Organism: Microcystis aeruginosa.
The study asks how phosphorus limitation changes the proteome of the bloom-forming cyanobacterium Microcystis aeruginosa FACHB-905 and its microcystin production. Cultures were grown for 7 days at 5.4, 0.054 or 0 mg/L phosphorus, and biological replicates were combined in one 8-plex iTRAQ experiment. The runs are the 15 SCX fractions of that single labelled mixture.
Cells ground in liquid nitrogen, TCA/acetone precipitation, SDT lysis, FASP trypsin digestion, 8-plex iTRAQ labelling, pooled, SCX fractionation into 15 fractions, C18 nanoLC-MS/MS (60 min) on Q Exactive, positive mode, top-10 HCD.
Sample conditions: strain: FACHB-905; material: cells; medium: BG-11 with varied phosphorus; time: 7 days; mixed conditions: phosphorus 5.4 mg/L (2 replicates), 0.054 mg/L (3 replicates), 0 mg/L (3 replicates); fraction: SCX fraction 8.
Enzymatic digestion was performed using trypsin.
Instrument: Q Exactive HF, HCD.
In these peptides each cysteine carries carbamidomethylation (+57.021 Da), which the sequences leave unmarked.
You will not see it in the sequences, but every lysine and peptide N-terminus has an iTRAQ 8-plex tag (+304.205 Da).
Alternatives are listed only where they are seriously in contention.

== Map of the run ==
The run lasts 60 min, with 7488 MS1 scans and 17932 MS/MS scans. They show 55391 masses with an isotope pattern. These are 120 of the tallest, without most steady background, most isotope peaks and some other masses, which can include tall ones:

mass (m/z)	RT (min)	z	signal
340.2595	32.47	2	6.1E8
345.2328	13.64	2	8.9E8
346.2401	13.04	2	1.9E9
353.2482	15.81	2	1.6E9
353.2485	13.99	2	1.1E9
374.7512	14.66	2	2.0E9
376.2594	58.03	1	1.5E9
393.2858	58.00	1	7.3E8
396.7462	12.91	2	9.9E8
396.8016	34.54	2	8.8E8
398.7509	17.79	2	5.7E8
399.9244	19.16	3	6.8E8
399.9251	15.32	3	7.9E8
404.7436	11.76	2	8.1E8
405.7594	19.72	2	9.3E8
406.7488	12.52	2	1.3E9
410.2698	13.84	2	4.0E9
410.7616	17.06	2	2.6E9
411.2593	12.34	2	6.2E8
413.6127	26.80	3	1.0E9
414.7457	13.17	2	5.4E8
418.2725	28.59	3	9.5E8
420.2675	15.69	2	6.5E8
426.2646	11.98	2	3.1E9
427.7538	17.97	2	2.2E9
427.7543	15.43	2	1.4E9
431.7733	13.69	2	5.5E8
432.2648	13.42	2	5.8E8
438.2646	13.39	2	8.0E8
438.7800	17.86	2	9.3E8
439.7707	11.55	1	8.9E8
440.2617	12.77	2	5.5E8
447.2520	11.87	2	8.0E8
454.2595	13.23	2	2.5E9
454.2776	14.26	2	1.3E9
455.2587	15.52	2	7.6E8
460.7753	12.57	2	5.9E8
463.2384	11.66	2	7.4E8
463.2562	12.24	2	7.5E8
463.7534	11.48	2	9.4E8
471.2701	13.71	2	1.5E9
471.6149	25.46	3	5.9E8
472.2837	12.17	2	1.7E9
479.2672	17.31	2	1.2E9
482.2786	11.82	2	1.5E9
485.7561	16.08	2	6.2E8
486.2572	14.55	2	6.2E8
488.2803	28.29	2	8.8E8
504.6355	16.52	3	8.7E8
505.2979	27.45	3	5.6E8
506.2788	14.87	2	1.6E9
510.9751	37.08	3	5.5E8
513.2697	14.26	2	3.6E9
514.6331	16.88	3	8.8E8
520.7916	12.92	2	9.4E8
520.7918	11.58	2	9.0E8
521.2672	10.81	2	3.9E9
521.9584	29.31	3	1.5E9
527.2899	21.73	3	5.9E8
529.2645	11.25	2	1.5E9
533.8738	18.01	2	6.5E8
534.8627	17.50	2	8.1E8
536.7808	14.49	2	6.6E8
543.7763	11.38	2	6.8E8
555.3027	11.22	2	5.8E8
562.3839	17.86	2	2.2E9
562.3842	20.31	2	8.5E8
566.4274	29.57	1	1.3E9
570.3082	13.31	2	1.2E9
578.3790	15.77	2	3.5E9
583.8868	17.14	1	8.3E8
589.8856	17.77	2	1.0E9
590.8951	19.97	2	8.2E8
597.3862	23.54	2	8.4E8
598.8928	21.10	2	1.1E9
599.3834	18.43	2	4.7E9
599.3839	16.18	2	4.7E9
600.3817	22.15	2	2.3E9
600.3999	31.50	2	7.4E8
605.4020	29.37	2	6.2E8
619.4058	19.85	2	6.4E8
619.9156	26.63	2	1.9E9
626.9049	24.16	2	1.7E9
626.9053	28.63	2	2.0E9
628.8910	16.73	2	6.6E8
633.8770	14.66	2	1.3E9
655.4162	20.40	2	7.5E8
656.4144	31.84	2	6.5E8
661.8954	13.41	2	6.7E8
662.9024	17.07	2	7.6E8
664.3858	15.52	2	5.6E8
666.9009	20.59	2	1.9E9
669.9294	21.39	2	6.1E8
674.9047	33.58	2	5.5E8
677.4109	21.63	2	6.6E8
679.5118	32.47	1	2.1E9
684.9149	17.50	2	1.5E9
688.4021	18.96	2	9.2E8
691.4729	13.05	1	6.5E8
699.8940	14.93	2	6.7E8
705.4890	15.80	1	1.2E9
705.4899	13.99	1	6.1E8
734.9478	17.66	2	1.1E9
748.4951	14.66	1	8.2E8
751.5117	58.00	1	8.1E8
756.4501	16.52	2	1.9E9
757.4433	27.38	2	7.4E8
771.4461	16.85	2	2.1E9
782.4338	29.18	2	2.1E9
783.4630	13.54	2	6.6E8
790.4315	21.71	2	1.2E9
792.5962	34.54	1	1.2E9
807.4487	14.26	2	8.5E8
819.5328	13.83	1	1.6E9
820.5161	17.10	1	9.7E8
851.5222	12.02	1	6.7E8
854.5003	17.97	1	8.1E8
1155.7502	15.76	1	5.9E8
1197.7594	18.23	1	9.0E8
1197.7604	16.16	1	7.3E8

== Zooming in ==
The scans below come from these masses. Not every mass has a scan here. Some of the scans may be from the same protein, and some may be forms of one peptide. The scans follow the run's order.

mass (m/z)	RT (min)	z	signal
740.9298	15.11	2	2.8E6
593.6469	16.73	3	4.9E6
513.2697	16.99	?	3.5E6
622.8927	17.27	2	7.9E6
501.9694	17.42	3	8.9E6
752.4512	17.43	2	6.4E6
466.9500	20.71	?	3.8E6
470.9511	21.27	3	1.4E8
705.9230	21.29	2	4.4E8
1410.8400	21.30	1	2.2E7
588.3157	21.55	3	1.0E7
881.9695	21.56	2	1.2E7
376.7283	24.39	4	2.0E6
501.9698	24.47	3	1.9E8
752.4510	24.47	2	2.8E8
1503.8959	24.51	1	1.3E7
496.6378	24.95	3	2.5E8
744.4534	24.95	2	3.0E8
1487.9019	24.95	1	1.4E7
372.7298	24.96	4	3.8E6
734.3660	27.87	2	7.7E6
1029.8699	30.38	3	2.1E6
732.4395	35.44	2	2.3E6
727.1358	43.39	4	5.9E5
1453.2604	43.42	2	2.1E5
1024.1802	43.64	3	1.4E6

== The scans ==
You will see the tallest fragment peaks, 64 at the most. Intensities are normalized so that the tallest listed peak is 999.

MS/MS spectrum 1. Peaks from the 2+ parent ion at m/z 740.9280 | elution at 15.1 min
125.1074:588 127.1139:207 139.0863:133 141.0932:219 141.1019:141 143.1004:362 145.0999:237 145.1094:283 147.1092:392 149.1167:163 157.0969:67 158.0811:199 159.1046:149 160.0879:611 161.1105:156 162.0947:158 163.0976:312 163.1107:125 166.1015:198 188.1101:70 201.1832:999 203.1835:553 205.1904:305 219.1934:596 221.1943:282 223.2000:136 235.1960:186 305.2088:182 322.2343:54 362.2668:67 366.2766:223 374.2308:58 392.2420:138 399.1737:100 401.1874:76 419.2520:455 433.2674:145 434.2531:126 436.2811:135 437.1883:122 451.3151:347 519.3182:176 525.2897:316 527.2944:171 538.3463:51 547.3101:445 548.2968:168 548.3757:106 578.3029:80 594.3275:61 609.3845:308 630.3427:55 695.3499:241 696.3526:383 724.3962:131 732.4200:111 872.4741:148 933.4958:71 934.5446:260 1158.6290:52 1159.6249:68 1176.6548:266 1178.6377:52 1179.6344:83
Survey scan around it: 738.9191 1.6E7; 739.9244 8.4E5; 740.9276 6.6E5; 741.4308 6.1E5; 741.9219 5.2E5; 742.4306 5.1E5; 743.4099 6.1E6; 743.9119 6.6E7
Potential peptides: {"NQPLDGTK": "very weak, 35%"}
Protein: Translocation and assembly module TamB C-terminal domain-containing protein (MAE_43590, B0JSM3), if the peptide is right
Interpreted peaks: 451.32 is y1; 609.38 is y3; 934.54 is y6; 419.25 is b1; 547.31 is b2; 872.47 is b5; 519.32 is a2; 732.42 is precursor-NH3^2+; 305.21 is tag ion

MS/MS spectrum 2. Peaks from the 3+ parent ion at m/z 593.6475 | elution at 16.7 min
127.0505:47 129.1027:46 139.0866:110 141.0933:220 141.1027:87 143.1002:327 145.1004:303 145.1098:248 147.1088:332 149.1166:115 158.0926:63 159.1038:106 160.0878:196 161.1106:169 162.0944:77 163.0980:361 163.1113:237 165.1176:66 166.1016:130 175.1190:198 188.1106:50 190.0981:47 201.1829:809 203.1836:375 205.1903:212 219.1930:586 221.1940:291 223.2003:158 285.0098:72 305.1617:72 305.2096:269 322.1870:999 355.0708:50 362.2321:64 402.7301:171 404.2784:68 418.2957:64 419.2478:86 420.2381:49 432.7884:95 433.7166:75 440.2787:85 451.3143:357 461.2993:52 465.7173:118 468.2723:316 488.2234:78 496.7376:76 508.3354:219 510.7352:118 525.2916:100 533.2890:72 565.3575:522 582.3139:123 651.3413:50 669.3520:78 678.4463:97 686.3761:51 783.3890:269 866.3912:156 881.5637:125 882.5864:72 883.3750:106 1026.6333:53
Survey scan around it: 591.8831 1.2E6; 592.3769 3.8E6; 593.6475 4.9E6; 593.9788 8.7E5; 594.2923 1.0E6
Potential peptides: {"YGGSNM[+15.9949]GNLGGK": "very strong, 98%"}
Protein: 1,4-alpha-glucan branching enzyme GlgB (glgB, B0JGF9)
Interpreted peaks: 451.31 is y1; 508.34 is y2; 565.36 is y3; 678.45 is y4; 468.27 is b1; 525.29 is b2; 582.31 is b3; 669.35 is b4; 783.39 is b5; 651.34 is b4-H2O; 440.28 is a1; 305.21 is tag ion

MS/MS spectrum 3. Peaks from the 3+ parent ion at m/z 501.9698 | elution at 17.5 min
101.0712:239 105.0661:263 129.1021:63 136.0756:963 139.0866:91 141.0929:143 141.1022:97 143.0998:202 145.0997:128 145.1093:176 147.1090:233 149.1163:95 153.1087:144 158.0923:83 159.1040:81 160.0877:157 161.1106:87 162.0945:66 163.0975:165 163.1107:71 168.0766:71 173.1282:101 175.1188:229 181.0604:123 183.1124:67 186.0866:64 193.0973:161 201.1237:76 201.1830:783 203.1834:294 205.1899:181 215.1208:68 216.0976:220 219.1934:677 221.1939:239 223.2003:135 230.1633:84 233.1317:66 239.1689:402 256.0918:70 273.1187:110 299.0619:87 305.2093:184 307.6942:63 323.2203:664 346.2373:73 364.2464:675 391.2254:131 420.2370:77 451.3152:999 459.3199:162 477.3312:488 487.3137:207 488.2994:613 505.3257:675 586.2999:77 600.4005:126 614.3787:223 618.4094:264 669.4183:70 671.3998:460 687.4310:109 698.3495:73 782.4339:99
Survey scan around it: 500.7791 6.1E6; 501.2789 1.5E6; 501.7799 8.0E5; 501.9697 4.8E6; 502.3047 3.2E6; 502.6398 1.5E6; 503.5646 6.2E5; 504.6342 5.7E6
Potential peptides: {"SLLSQGYK": "strong, 95%"}
Protein: Carboxysome assembly protein CcmM (ccmM, B0JVM0)
Interpreted peaks: 451.32 is y1; 614.38 is y2; 307.69 is y2^2+; 671.40 is y3; 505.33 is b2; 618.41 is b3; 782.43 is y4-NH3; 487.31 is b2-H2O; 600.40 is b3-H2O; 687.43 is b4-H2O; 364.25 is a1; 477.33 is a2; 273.12 is internal-SQG; 101.07 is Q immonium; 136.08 is Y immonium; 305.21 is tag ion

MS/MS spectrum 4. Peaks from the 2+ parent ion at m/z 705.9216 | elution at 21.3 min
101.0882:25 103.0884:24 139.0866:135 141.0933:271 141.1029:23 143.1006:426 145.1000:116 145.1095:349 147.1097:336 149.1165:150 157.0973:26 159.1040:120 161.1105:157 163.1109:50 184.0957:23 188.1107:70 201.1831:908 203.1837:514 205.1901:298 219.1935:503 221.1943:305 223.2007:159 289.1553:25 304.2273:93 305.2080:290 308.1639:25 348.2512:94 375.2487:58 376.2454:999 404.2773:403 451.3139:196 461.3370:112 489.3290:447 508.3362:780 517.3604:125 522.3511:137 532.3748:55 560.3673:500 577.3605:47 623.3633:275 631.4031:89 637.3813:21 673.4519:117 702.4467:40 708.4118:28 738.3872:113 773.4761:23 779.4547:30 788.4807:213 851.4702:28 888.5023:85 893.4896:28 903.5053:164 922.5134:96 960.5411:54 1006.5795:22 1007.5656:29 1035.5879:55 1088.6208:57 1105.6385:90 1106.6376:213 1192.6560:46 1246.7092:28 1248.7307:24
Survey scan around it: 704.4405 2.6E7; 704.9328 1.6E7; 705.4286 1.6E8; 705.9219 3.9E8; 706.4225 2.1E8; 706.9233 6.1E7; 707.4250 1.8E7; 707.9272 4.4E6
Potential peptides: {"VLVGDN[+0.9840]GK": "very strong, 99%"}
Protein: Tritium exchange subunit (MAE_45040, B0JTM3)
Interpreted peaks: 451.31 is y1; 508.34 is y2; 623.36 is y3; 738.39 is y4; 1007.57 is y7; 404.28 is b1; 517.36 is b2; 673.45 is b4; 788.48 is b5; 903.51 is b6; 960.54 is b7

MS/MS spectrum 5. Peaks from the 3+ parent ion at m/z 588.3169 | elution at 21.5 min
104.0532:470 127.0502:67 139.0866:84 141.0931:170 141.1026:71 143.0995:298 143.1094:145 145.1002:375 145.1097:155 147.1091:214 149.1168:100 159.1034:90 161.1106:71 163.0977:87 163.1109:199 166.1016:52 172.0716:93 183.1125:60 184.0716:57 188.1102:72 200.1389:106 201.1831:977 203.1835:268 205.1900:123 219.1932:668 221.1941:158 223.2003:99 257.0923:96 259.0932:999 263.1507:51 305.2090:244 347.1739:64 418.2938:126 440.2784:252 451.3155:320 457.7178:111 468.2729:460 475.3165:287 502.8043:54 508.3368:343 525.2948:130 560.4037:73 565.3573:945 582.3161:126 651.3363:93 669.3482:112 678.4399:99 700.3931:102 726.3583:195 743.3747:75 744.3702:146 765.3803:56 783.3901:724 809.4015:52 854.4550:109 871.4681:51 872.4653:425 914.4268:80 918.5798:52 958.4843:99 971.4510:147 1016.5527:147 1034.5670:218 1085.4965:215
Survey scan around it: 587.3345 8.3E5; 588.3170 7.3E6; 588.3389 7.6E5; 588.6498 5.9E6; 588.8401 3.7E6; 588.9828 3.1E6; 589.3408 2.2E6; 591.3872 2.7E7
Against scan 2, this peptide measures about 15.99 Da lighter. Shared peaks include that scan's b2, b3, b4, b5, y1, y2, y3 and y4.
Potential peptides: {"YGGSNMGNLGGK": "very strong, 99%"}
Protein: 1,4-alpha-glucan branching enzyme GlgB (glgB, B0JGF9)
Interpreted peaks: 451.32 is y1; 508.34 is y2; 565.36 is y3; 678.44 is y4; 468.27 is b1; 525.29 is b2; 582.32 is b3; 669.35 is b4; 783.39 is b5; 914.43 is b6; 971.45 is b7; 1085.50 is b8; 651.34 is b4-H2O; 765.38 is b5-H2O; 440.28 is a1; 104.05 is M immonium; 305.21 is tag ion

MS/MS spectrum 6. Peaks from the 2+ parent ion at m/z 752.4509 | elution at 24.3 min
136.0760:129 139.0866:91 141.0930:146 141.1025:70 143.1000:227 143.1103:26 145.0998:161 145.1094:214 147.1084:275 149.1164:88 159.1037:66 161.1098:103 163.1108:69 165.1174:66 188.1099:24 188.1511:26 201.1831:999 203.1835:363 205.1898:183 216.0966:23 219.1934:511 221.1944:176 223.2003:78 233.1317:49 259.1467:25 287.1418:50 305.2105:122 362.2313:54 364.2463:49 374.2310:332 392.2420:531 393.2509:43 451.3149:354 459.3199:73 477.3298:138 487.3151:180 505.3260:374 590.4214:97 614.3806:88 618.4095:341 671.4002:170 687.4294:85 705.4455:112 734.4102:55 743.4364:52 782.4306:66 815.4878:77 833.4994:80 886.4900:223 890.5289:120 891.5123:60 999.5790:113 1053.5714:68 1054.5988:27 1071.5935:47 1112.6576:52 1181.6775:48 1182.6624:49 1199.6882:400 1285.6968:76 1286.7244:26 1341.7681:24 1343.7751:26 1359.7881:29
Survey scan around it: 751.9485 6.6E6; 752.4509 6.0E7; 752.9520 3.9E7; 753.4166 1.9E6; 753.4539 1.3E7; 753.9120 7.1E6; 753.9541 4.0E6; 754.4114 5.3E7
Same neutral mass as scan 3, in a different charge state, but 7 min later. Recurring here: that scan's b2, b3, y1, y2 and y3.
Potential peptides: {"SLLSQGYK": "very strong, 99%"}
Protein: Carboxysome assembly protein CcmM (ccmM, B0JVM0)
Interpreted peaks: 451.31 is y1; 614.38 is y2; 671.40 is y3; 886.49 is y5; 999.58 is y6; 1112.66 is y7; 392.24 is b1; 505.33 is b2; 618.41 is b3; 705.45 is b4; 833.50 is b5; 890.53 is b6; 1053.57 is b7; 782.43 is y4-NH3; 487.32 is b2-H2O; 687.43 is b4-H2O; 815.49 is b5-H2O; 364.25 is a1; 477.33 is a2; 590.42 is a3; 743.44 is precursor-H2O^2+; 136.08 is Y immonium; 305.21 is tag ion

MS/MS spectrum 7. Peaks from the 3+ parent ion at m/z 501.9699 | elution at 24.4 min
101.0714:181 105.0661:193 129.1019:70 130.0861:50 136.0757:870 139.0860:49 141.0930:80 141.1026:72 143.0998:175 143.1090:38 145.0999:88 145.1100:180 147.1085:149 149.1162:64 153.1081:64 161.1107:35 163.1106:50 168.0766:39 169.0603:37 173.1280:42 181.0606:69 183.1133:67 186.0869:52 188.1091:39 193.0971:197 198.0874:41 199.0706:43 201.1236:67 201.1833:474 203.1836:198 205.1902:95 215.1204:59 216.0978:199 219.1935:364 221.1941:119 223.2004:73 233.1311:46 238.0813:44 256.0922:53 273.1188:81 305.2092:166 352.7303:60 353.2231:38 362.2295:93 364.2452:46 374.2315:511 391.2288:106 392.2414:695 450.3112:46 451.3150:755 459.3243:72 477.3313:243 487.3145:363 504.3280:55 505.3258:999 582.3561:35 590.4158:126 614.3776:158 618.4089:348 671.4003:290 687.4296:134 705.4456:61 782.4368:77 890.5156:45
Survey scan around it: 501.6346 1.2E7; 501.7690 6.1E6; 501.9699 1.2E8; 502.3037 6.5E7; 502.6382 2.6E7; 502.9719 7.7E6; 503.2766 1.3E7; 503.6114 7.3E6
The same precursor as scan 3, but 7 min later. Recurring here: scan 3's b2, b3, y1, y2 and y3.
Potential peptides: {"SLLSQGYK": "very strong, 99%"}
Protein: Carboxysome assembly protein CcmM (ccmM, B0JVM0)
Interpreted peaks: 451.32 is y1; 614.38 is y2; 671.40 is y3; 392.24 is b1; 505.33 is b2; 618.41 is b3; 705.45 is b4; 890.52 is b6; 782.44 is y4-NH3; 487.31 is b2-H2O; 687.43 is b4-H2O; 364.25 is a1; 477.33 is a2; 590.42 is a3; 173.13 is internal-LS-CO; 183.11 is internal-LS-H2O; 186.09 is internal-QG; 198.09 is internal-SQ-H2O; 201.12 is internal-LS; 216.10 is internal-SQ; 273.12 is internal-SQG; 101.07 is Q immonium; 136.08 is Y immonium; 305.21 is tag ion

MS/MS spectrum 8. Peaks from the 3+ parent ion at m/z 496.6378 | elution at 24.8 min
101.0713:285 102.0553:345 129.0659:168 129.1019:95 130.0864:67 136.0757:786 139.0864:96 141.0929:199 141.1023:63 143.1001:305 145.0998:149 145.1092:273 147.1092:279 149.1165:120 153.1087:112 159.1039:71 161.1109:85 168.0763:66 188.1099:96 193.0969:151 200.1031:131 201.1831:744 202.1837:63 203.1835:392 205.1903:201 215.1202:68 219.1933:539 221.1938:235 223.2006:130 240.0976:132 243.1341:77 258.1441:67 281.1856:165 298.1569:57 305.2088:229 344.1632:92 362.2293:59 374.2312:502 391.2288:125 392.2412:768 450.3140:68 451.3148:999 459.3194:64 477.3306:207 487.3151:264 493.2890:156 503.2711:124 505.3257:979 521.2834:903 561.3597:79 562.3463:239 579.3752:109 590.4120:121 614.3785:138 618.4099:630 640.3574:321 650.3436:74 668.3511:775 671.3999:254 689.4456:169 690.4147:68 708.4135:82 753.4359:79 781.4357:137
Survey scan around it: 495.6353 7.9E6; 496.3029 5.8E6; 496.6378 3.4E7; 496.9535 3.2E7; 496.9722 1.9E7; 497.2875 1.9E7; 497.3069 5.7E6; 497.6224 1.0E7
Potential peptides: {"SLLAQGYK": "very strong, 99%"}
Protein: Carboxysome assembly protein CcmM (ccmM, B0JVM0)
Interpreted peaks: 451.31 is y1; 614.38 is y2; 671.40 is y3; 392.24 is b1; 505.33 is b2; 618.41 is b3; 689.45 is b4; 487.32 is b2-H2O; 477.33 is a2; 590.41 is a3; 101.07 is Q immonium; 136.08 is Y immonium; 305.21 is tag ion

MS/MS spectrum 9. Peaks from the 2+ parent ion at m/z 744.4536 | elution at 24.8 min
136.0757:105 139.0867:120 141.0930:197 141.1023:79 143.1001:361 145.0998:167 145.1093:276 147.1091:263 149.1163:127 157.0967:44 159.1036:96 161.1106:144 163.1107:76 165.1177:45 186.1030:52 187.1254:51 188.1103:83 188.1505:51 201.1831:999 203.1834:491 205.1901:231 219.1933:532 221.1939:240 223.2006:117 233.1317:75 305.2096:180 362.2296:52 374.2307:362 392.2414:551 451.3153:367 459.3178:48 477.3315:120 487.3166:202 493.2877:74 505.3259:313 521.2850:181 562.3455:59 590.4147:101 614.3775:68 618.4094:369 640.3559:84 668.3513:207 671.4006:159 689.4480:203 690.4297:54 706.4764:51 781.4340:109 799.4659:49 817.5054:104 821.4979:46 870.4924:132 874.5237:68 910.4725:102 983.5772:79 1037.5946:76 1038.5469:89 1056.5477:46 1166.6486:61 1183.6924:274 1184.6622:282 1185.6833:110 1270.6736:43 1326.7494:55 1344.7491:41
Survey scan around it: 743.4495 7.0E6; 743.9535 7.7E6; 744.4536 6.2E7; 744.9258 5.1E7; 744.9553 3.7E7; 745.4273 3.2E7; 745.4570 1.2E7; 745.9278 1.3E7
Same neutral mass as scan 8, at another charge and at about the same time. Recurring here: scan 8's b1, b2, b3, b4, y1, y2 and y3.
Potential peptides: {"SLLAQGYK": "very strong, 99%"}
Protein: Carboxysome assembly protein CcmM (ccmM, B0JVM0)
Interpreted peaks: 451.32 is y1; 614.38 is y2; 671.40 is y3; 799.47 is y4; 870.49 is y5; 983.58 is y6; 392.24 is b1; 505.33 is b2; 618.41 is b3; 689.45 is b4; 817.51 is b5; 874.52 is b6; 1037.59 is b7; 487.32 is b2-H2O; 477.33 is a2; 590.41 is a3; 136.08 is Y immonium; 305.21 is tag ion

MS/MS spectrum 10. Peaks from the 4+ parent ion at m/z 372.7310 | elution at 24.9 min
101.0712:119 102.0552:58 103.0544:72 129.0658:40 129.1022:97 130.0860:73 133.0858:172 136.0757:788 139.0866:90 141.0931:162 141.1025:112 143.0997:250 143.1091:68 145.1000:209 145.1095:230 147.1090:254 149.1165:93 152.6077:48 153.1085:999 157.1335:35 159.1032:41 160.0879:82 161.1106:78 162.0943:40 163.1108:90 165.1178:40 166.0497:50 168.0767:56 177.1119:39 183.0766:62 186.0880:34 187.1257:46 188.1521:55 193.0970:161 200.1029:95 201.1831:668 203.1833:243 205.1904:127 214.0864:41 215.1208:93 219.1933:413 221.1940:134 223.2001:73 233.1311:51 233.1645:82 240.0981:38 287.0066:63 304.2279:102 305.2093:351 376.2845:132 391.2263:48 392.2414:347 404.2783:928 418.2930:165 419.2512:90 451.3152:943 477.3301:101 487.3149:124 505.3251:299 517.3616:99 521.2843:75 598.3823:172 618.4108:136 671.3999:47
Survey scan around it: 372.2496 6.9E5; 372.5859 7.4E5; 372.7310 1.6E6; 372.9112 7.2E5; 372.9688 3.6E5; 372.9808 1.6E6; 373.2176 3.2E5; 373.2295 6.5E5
The same neutral mass as scan 9, at another charge and at about the same time. Recurring here: that scan's b1, b2, b3, y1 and y3.
Potential peptides: {"SLLAQGYK": "strong, 95%"}
Protein: Carboxysome assembly protein CcmM (ccmM, B0JVM0)
Interpreted peaks: 451.32 is y1; 671.40 is y3; 392.24 is b1; 505.33 is b2; 618.41 is b3; 487.31 is b2-H2O; 477.33 is a2; 101.07 is Q immonium; 136.08 is Y immonium; 305.21 is tag ion

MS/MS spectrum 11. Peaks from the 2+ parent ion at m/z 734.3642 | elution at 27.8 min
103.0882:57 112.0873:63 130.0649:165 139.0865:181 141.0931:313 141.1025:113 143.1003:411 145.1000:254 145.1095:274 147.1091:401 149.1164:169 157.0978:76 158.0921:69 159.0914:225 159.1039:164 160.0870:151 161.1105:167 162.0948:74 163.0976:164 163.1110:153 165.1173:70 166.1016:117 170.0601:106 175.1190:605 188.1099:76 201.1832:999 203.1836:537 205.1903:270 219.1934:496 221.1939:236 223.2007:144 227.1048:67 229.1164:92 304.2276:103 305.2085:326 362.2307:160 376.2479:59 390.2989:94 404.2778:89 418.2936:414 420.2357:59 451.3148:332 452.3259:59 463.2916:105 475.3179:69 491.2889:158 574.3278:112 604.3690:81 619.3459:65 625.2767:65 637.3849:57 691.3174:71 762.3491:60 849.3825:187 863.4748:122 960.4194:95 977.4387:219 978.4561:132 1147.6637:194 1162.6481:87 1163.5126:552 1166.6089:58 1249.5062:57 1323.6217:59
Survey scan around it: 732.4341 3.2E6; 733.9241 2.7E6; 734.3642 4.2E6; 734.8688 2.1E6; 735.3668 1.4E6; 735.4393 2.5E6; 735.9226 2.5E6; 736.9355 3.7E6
Potential peptides: {"WQSASNWER": "strong, 85%"}
Protein: N-acetylglucosamine-6-phosphate deacetylase (MAE_58250, B0JIT9)
Interpreted peaks: 175.12 is y1; 691.32 is y5; 762.35 is y6; 849.38 is y7; 977.44 is y8; 491.29 is b1; 619.35 is b2; 158.09 is y1-NH3; 960.42 is y8-NH3; 463.29 is a1; 112.09 is R-NH3 immonium; 159.09 is W immonium; 305.21 is tag ion

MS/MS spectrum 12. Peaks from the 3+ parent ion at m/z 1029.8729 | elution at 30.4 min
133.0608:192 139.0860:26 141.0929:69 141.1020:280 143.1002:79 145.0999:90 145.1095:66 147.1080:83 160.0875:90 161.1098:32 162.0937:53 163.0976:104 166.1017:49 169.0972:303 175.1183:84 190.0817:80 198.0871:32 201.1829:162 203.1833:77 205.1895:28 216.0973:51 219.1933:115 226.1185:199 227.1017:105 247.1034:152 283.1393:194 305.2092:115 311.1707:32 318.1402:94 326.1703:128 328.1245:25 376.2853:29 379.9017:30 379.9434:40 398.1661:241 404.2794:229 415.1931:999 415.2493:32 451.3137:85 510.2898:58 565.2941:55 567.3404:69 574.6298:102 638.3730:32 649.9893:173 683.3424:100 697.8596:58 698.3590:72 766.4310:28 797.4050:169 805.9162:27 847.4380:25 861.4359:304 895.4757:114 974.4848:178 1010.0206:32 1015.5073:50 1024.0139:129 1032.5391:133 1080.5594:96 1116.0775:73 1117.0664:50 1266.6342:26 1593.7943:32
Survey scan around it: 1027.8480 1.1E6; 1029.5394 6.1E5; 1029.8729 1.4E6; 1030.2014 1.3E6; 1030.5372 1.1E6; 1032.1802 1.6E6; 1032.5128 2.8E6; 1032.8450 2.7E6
Potential peptides: {"VYAGAEHPHQAQQPEVLAINTIPAGGN via the M+1 peak": "strong, 90%", "VYAGAEHPHQAQQPEVLAIN[+0.9840]TIPAGGN": "very weak, 5%"}
A deamidated peptide is hard to tell from a heavier isotope of the unmodified one.
Protein: Large ribosomal subunit protein uL13 (rplM, B0JY35)
Interpreted peaks, assuming the first: 133.06 is y1; 190.08 is y2; 247.10 is y3; 318.14 is y4; 415.19 is y5; 404.28 is b1; 567.34 is b2; 638.37 is b3; 766.43 is b5; 895.48 is b6; 1032.54 is b7; 565.29 is b8^2+; 1266.63 is b9; 697.86 is b10^2+; 1593.79 is b12; 797.41 is b12^2+; 861.44 is b13^2+; 974.48 is b15^2+; 1024.01 is b16^2+; 1080.56 is b17^2+; 1116.08 is b18^2+; 398.17 is y5-NH3; 1015.51 is b16-NH3^2+; 376.29 is a1; 141.10 is internal-PA-CO; 169.10 is internal-PA; 198.09 is internal-NT-H2O; 216.10 is internal-NT; 226.12 is internal-QP; 227.10 is internal-PE; 283.14 is internal-PAGG; 326.17 is internal-PEV; 510.29 is internal-PEVLA; 305.21 is tag ion; 698.36 is b10^2+ 13C

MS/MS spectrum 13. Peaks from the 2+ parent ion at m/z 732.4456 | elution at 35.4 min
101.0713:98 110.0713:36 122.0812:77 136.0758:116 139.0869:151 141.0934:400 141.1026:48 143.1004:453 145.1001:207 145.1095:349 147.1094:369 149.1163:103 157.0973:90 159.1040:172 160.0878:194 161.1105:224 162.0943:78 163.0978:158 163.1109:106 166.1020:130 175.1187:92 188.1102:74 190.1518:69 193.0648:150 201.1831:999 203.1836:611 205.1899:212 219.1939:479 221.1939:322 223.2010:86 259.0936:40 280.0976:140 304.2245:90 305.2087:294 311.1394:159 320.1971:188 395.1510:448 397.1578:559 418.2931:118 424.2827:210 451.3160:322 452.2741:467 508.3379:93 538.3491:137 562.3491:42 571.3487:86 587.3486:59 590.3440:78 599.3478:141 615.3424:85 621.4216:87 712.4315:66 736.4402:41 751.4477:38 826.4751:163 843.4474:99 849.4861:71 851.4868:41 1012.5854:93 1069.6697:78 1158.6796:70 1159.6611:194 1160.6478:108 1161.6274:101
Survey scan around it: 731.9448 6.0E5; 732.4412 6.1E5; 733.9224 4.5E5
Potential peptides: {"FYLDLGK": "strong, 90%"}
Protein: Tritium exchange subunit (MAE_45040, B0JTM3)
Interpreted peaks: 451.32 is y1; 508.34 is y2; 621.42 is y3; 736.44 is y4; 1012.59 is y6; 452.27 is b1; 615.34 is b2; 843.45 is b4; 424.28 is a1; 587.35 is a2; 136.08 is Y immonium; 305.21 is tag ion

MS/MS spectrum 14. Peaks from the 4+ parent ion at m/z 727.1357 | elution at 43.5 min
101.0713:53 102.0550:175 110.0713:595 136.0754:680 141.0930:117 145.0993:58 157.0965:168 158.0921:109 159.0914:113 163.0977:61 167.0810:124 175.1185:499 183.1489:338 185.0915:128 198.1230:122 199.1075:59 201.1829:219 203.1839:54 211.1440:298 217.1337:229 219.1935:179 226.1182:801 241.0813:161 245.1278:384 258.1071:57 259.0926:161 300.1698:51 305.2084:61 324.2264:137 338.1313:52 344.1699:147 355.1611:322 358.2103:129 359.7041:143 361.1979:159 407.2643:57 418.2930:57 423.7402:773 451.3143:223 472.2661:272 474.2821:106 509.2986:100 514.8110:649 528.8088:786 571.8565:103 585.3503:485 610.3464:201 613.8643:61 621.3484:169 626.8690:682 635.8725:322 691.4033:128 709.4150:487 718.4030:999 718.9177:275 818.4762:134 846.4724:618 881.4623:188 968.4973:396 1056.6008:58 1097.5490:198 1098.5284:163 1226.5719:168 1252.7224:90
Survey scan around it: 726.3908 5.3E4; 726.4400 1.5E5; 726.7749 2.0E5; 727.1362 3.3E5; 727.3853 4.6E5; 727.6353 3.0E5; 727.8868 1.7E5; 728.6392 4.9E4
Potential peptides: {"GFTVHPILTPSPQEESYPFLWR": "very strong, 99%"}
Protein: Polyphosphate kinase-2-related domain-containing protein (MAE_62470, B0JL70)
Interpreted peaks: 175.12 is y1; 361.20 is y2; 474.28 is y3; 621.35 is y4; 718.40 is y5; 359.70 is y5^2+; 881.46 is y6; 968.50 is y7; 1097.55 is y8; 1226.57 is y9; 509.30 is b2; 610.35 is b3; 709.42 is b4; 846.47 is b5; 423.74 is b5^2+; 472.27 is b6^2+; 1056.60 is b7; 528.81 is b7^2+; 585.35 is b8^2+; 635.87 is b9^2+; 158.09 is y1-NH3; 344.17 is y2-NH3; 691.40 is b4-H2O; 1252.72 is b9-H2O; 626.87 is b9-H2O^2+; 718.92 is b11-H2O^2+; 818.48 is a5; 157.10 is internal-PS-CO; 167.08 is internal-PS-H2O; 183.15 is internal-PI-CO; 185.09 is internal-PS; 198.12 is internal-PQ-CO; 199.11 is internal-TP; 211.14 is internal-PI; 217.13 is internal-PF-CO; 226.12 is internal-PQ; 241.08 is internal-EE-H2O; 245.13 is internal-PF; 258.11 is internal-QE; 259.09 is internal-EE; 300.17 is internal-LW; 324.23 is internal-PIL; 355.16 is internal-PQE; 358.21 is internal-PFL; 101.07 is Q immonium; 102.06 is E immonium; 110.07 is H immonium; 136.08 is Y immonium; 159.09 is W immonium

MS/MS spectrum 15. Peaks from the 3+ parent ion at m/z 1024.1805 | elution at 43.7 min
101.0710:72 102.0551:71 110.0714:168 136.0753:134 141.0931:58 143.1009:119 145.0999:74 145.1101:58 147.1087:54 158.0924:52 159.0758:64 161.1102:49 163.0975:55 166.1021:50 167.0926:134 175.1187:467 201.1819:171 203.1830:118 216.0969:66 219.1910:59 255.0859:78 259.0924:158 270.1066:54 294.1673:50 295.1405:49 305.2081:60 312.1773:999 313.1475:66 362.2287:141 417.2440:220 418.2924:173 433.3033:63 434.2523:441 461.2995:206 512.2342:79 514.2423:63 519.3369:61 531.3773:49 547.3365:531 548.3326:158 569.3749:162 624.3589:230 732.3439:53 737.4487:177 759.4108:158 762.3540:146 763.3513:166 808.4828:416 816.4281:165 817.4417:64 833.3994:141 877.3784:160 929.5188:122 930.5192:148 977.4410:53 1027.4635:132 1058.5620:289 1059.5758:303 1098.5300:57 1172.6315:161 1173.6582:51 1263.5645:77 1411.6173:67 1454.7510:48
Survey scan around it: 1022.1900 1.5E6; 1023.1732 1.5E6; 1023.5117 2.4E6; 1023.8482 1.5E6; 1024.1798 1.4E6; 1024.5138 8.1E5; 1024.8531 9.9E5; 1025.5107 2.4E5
Potential peptides: {"ELPDGLEITGGTGLFGTEVDSFTDHR via the M+3 peak": "strong, 90%"}
Protein: 3-phosphoshikimate 1-carboxyvinyltransferase (aroA, B0JV25)
Interpreted peaks: 175.12 is y1; 312.18 is y2; 762.35 is y6; 877.38 is y7; 1263.56 is y11; 434.25 is b1; 547.34 is b2; 759.41 is b4; 816.43 is b5; 929.52 is b6; 1058.56 is b7; 158.09 is y1-NH3; 294.17 is y2-H2O; 519.34 is a2; 159.08 is internal-TG; 216.10 is internal-TGG; 270.11 is internal-PDG; 512.23 is internal-PDGLE; 102.06 is E immonium; 110.07 is H immonium; 763.35 is y6 13C; 930.52 is b6 13C

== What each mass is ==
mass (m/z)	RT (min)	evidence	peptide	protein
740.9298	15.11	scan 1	NQPLDGTK (only a guess)	Translocation and assembly module TamB C-terminal domain-containing protein (B0JSM3), if the peptide is right
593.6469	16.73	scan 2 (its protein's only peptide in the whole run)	YGGSNM[+15.9949]GNLGGK	glgB (rests on one peptide)
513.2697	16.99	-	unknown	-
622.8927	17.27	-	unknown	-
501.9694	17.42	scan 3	SLLSQGYK	ccmM
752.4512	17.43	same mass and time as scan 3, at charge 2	SLLSQGYK	ccmM
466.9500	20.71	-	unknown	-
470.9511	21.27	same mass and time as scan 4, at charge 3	VLVGDN[+0.9840]GK	Tritium exchange subunit (B0JTM3)
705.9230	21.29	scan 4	VLVGDN[+0.9840]GK	Tritium exchange subunit (B0JTM3)
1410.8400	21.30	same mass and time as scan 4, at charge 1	VLVGDN[+0.9840]GK	Tritium exchange subunit (B0JTM3)
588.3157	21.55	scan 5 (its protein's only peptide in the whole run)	YGGSNMGNLGGK	glgB (rests on one peptide)
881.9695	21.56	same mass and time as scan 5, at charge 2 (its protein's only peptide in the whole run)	YGGSNMGNLGGK	glgB (rests on one peptide)
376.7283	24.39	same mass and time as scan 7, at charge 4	SLLSQGYK	ccmM
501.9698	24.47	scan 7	SLLSQGYK	ccmM
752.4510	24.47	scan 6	SLLSQGYK	ccmM
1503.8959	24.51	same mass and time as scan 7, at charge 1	SLLSQGYK	ccmM
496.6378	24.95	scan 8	SLLAQGYK	ccmM
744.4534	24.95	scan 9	SLLAQGYK	ccmM
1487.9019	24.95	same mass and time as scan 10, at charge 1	SLLAQGYK	ccmM
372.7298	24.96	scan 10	SLLAQGYK	ccmM
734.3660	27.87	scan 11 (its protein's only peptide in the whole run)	WQSASNWER	N-acetylglucosamine-6-phosphate deacetylase (B0JIT9) (rests on one peptide)
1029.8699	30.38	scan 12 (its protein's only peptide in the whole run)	VYAGAEHPHQAQQPEVLAINTIPAGGN via the M+1 peak	rplM (rests on one peptide)
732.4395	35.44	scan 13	FYLDLGK	Tritium exchange subunit (B0JTM3)
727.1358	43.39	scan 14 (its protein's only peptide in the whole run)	GFTVHPILTPSPQEESYPFLWR	Polyphosphate kinase-2-related domain-containing protein (B0JL70) (rests on one peptide)
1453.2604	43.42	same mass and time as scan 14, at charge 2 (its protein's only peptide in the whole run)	GFTVHPILTPSPQEESYPFLWR	Polyphosphate kinase-2-related domain-containing protein (B0JL70) (rests on one peptide)
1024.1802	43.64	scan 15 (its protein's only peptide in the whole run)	ELPDGLEITGGTGLFGTEVDSFTDHR via the M+3 peak	aroA (rests on one peptide)

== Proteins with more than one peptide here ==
- Scans 3, 6, 7, 8, 9 and 10: 2 peptides of Carboxysome assembly protein CcmM (ccmM, B0JVM0). These scans cover residues 233-240 and 455-462 of its 652 residues.
- Scans 4 and 13: 2 peptides of Tritium exchange subunit (MAE_45040, B0JTM3). These scans cover residues 81-88 and 223-229 of its 384 residues.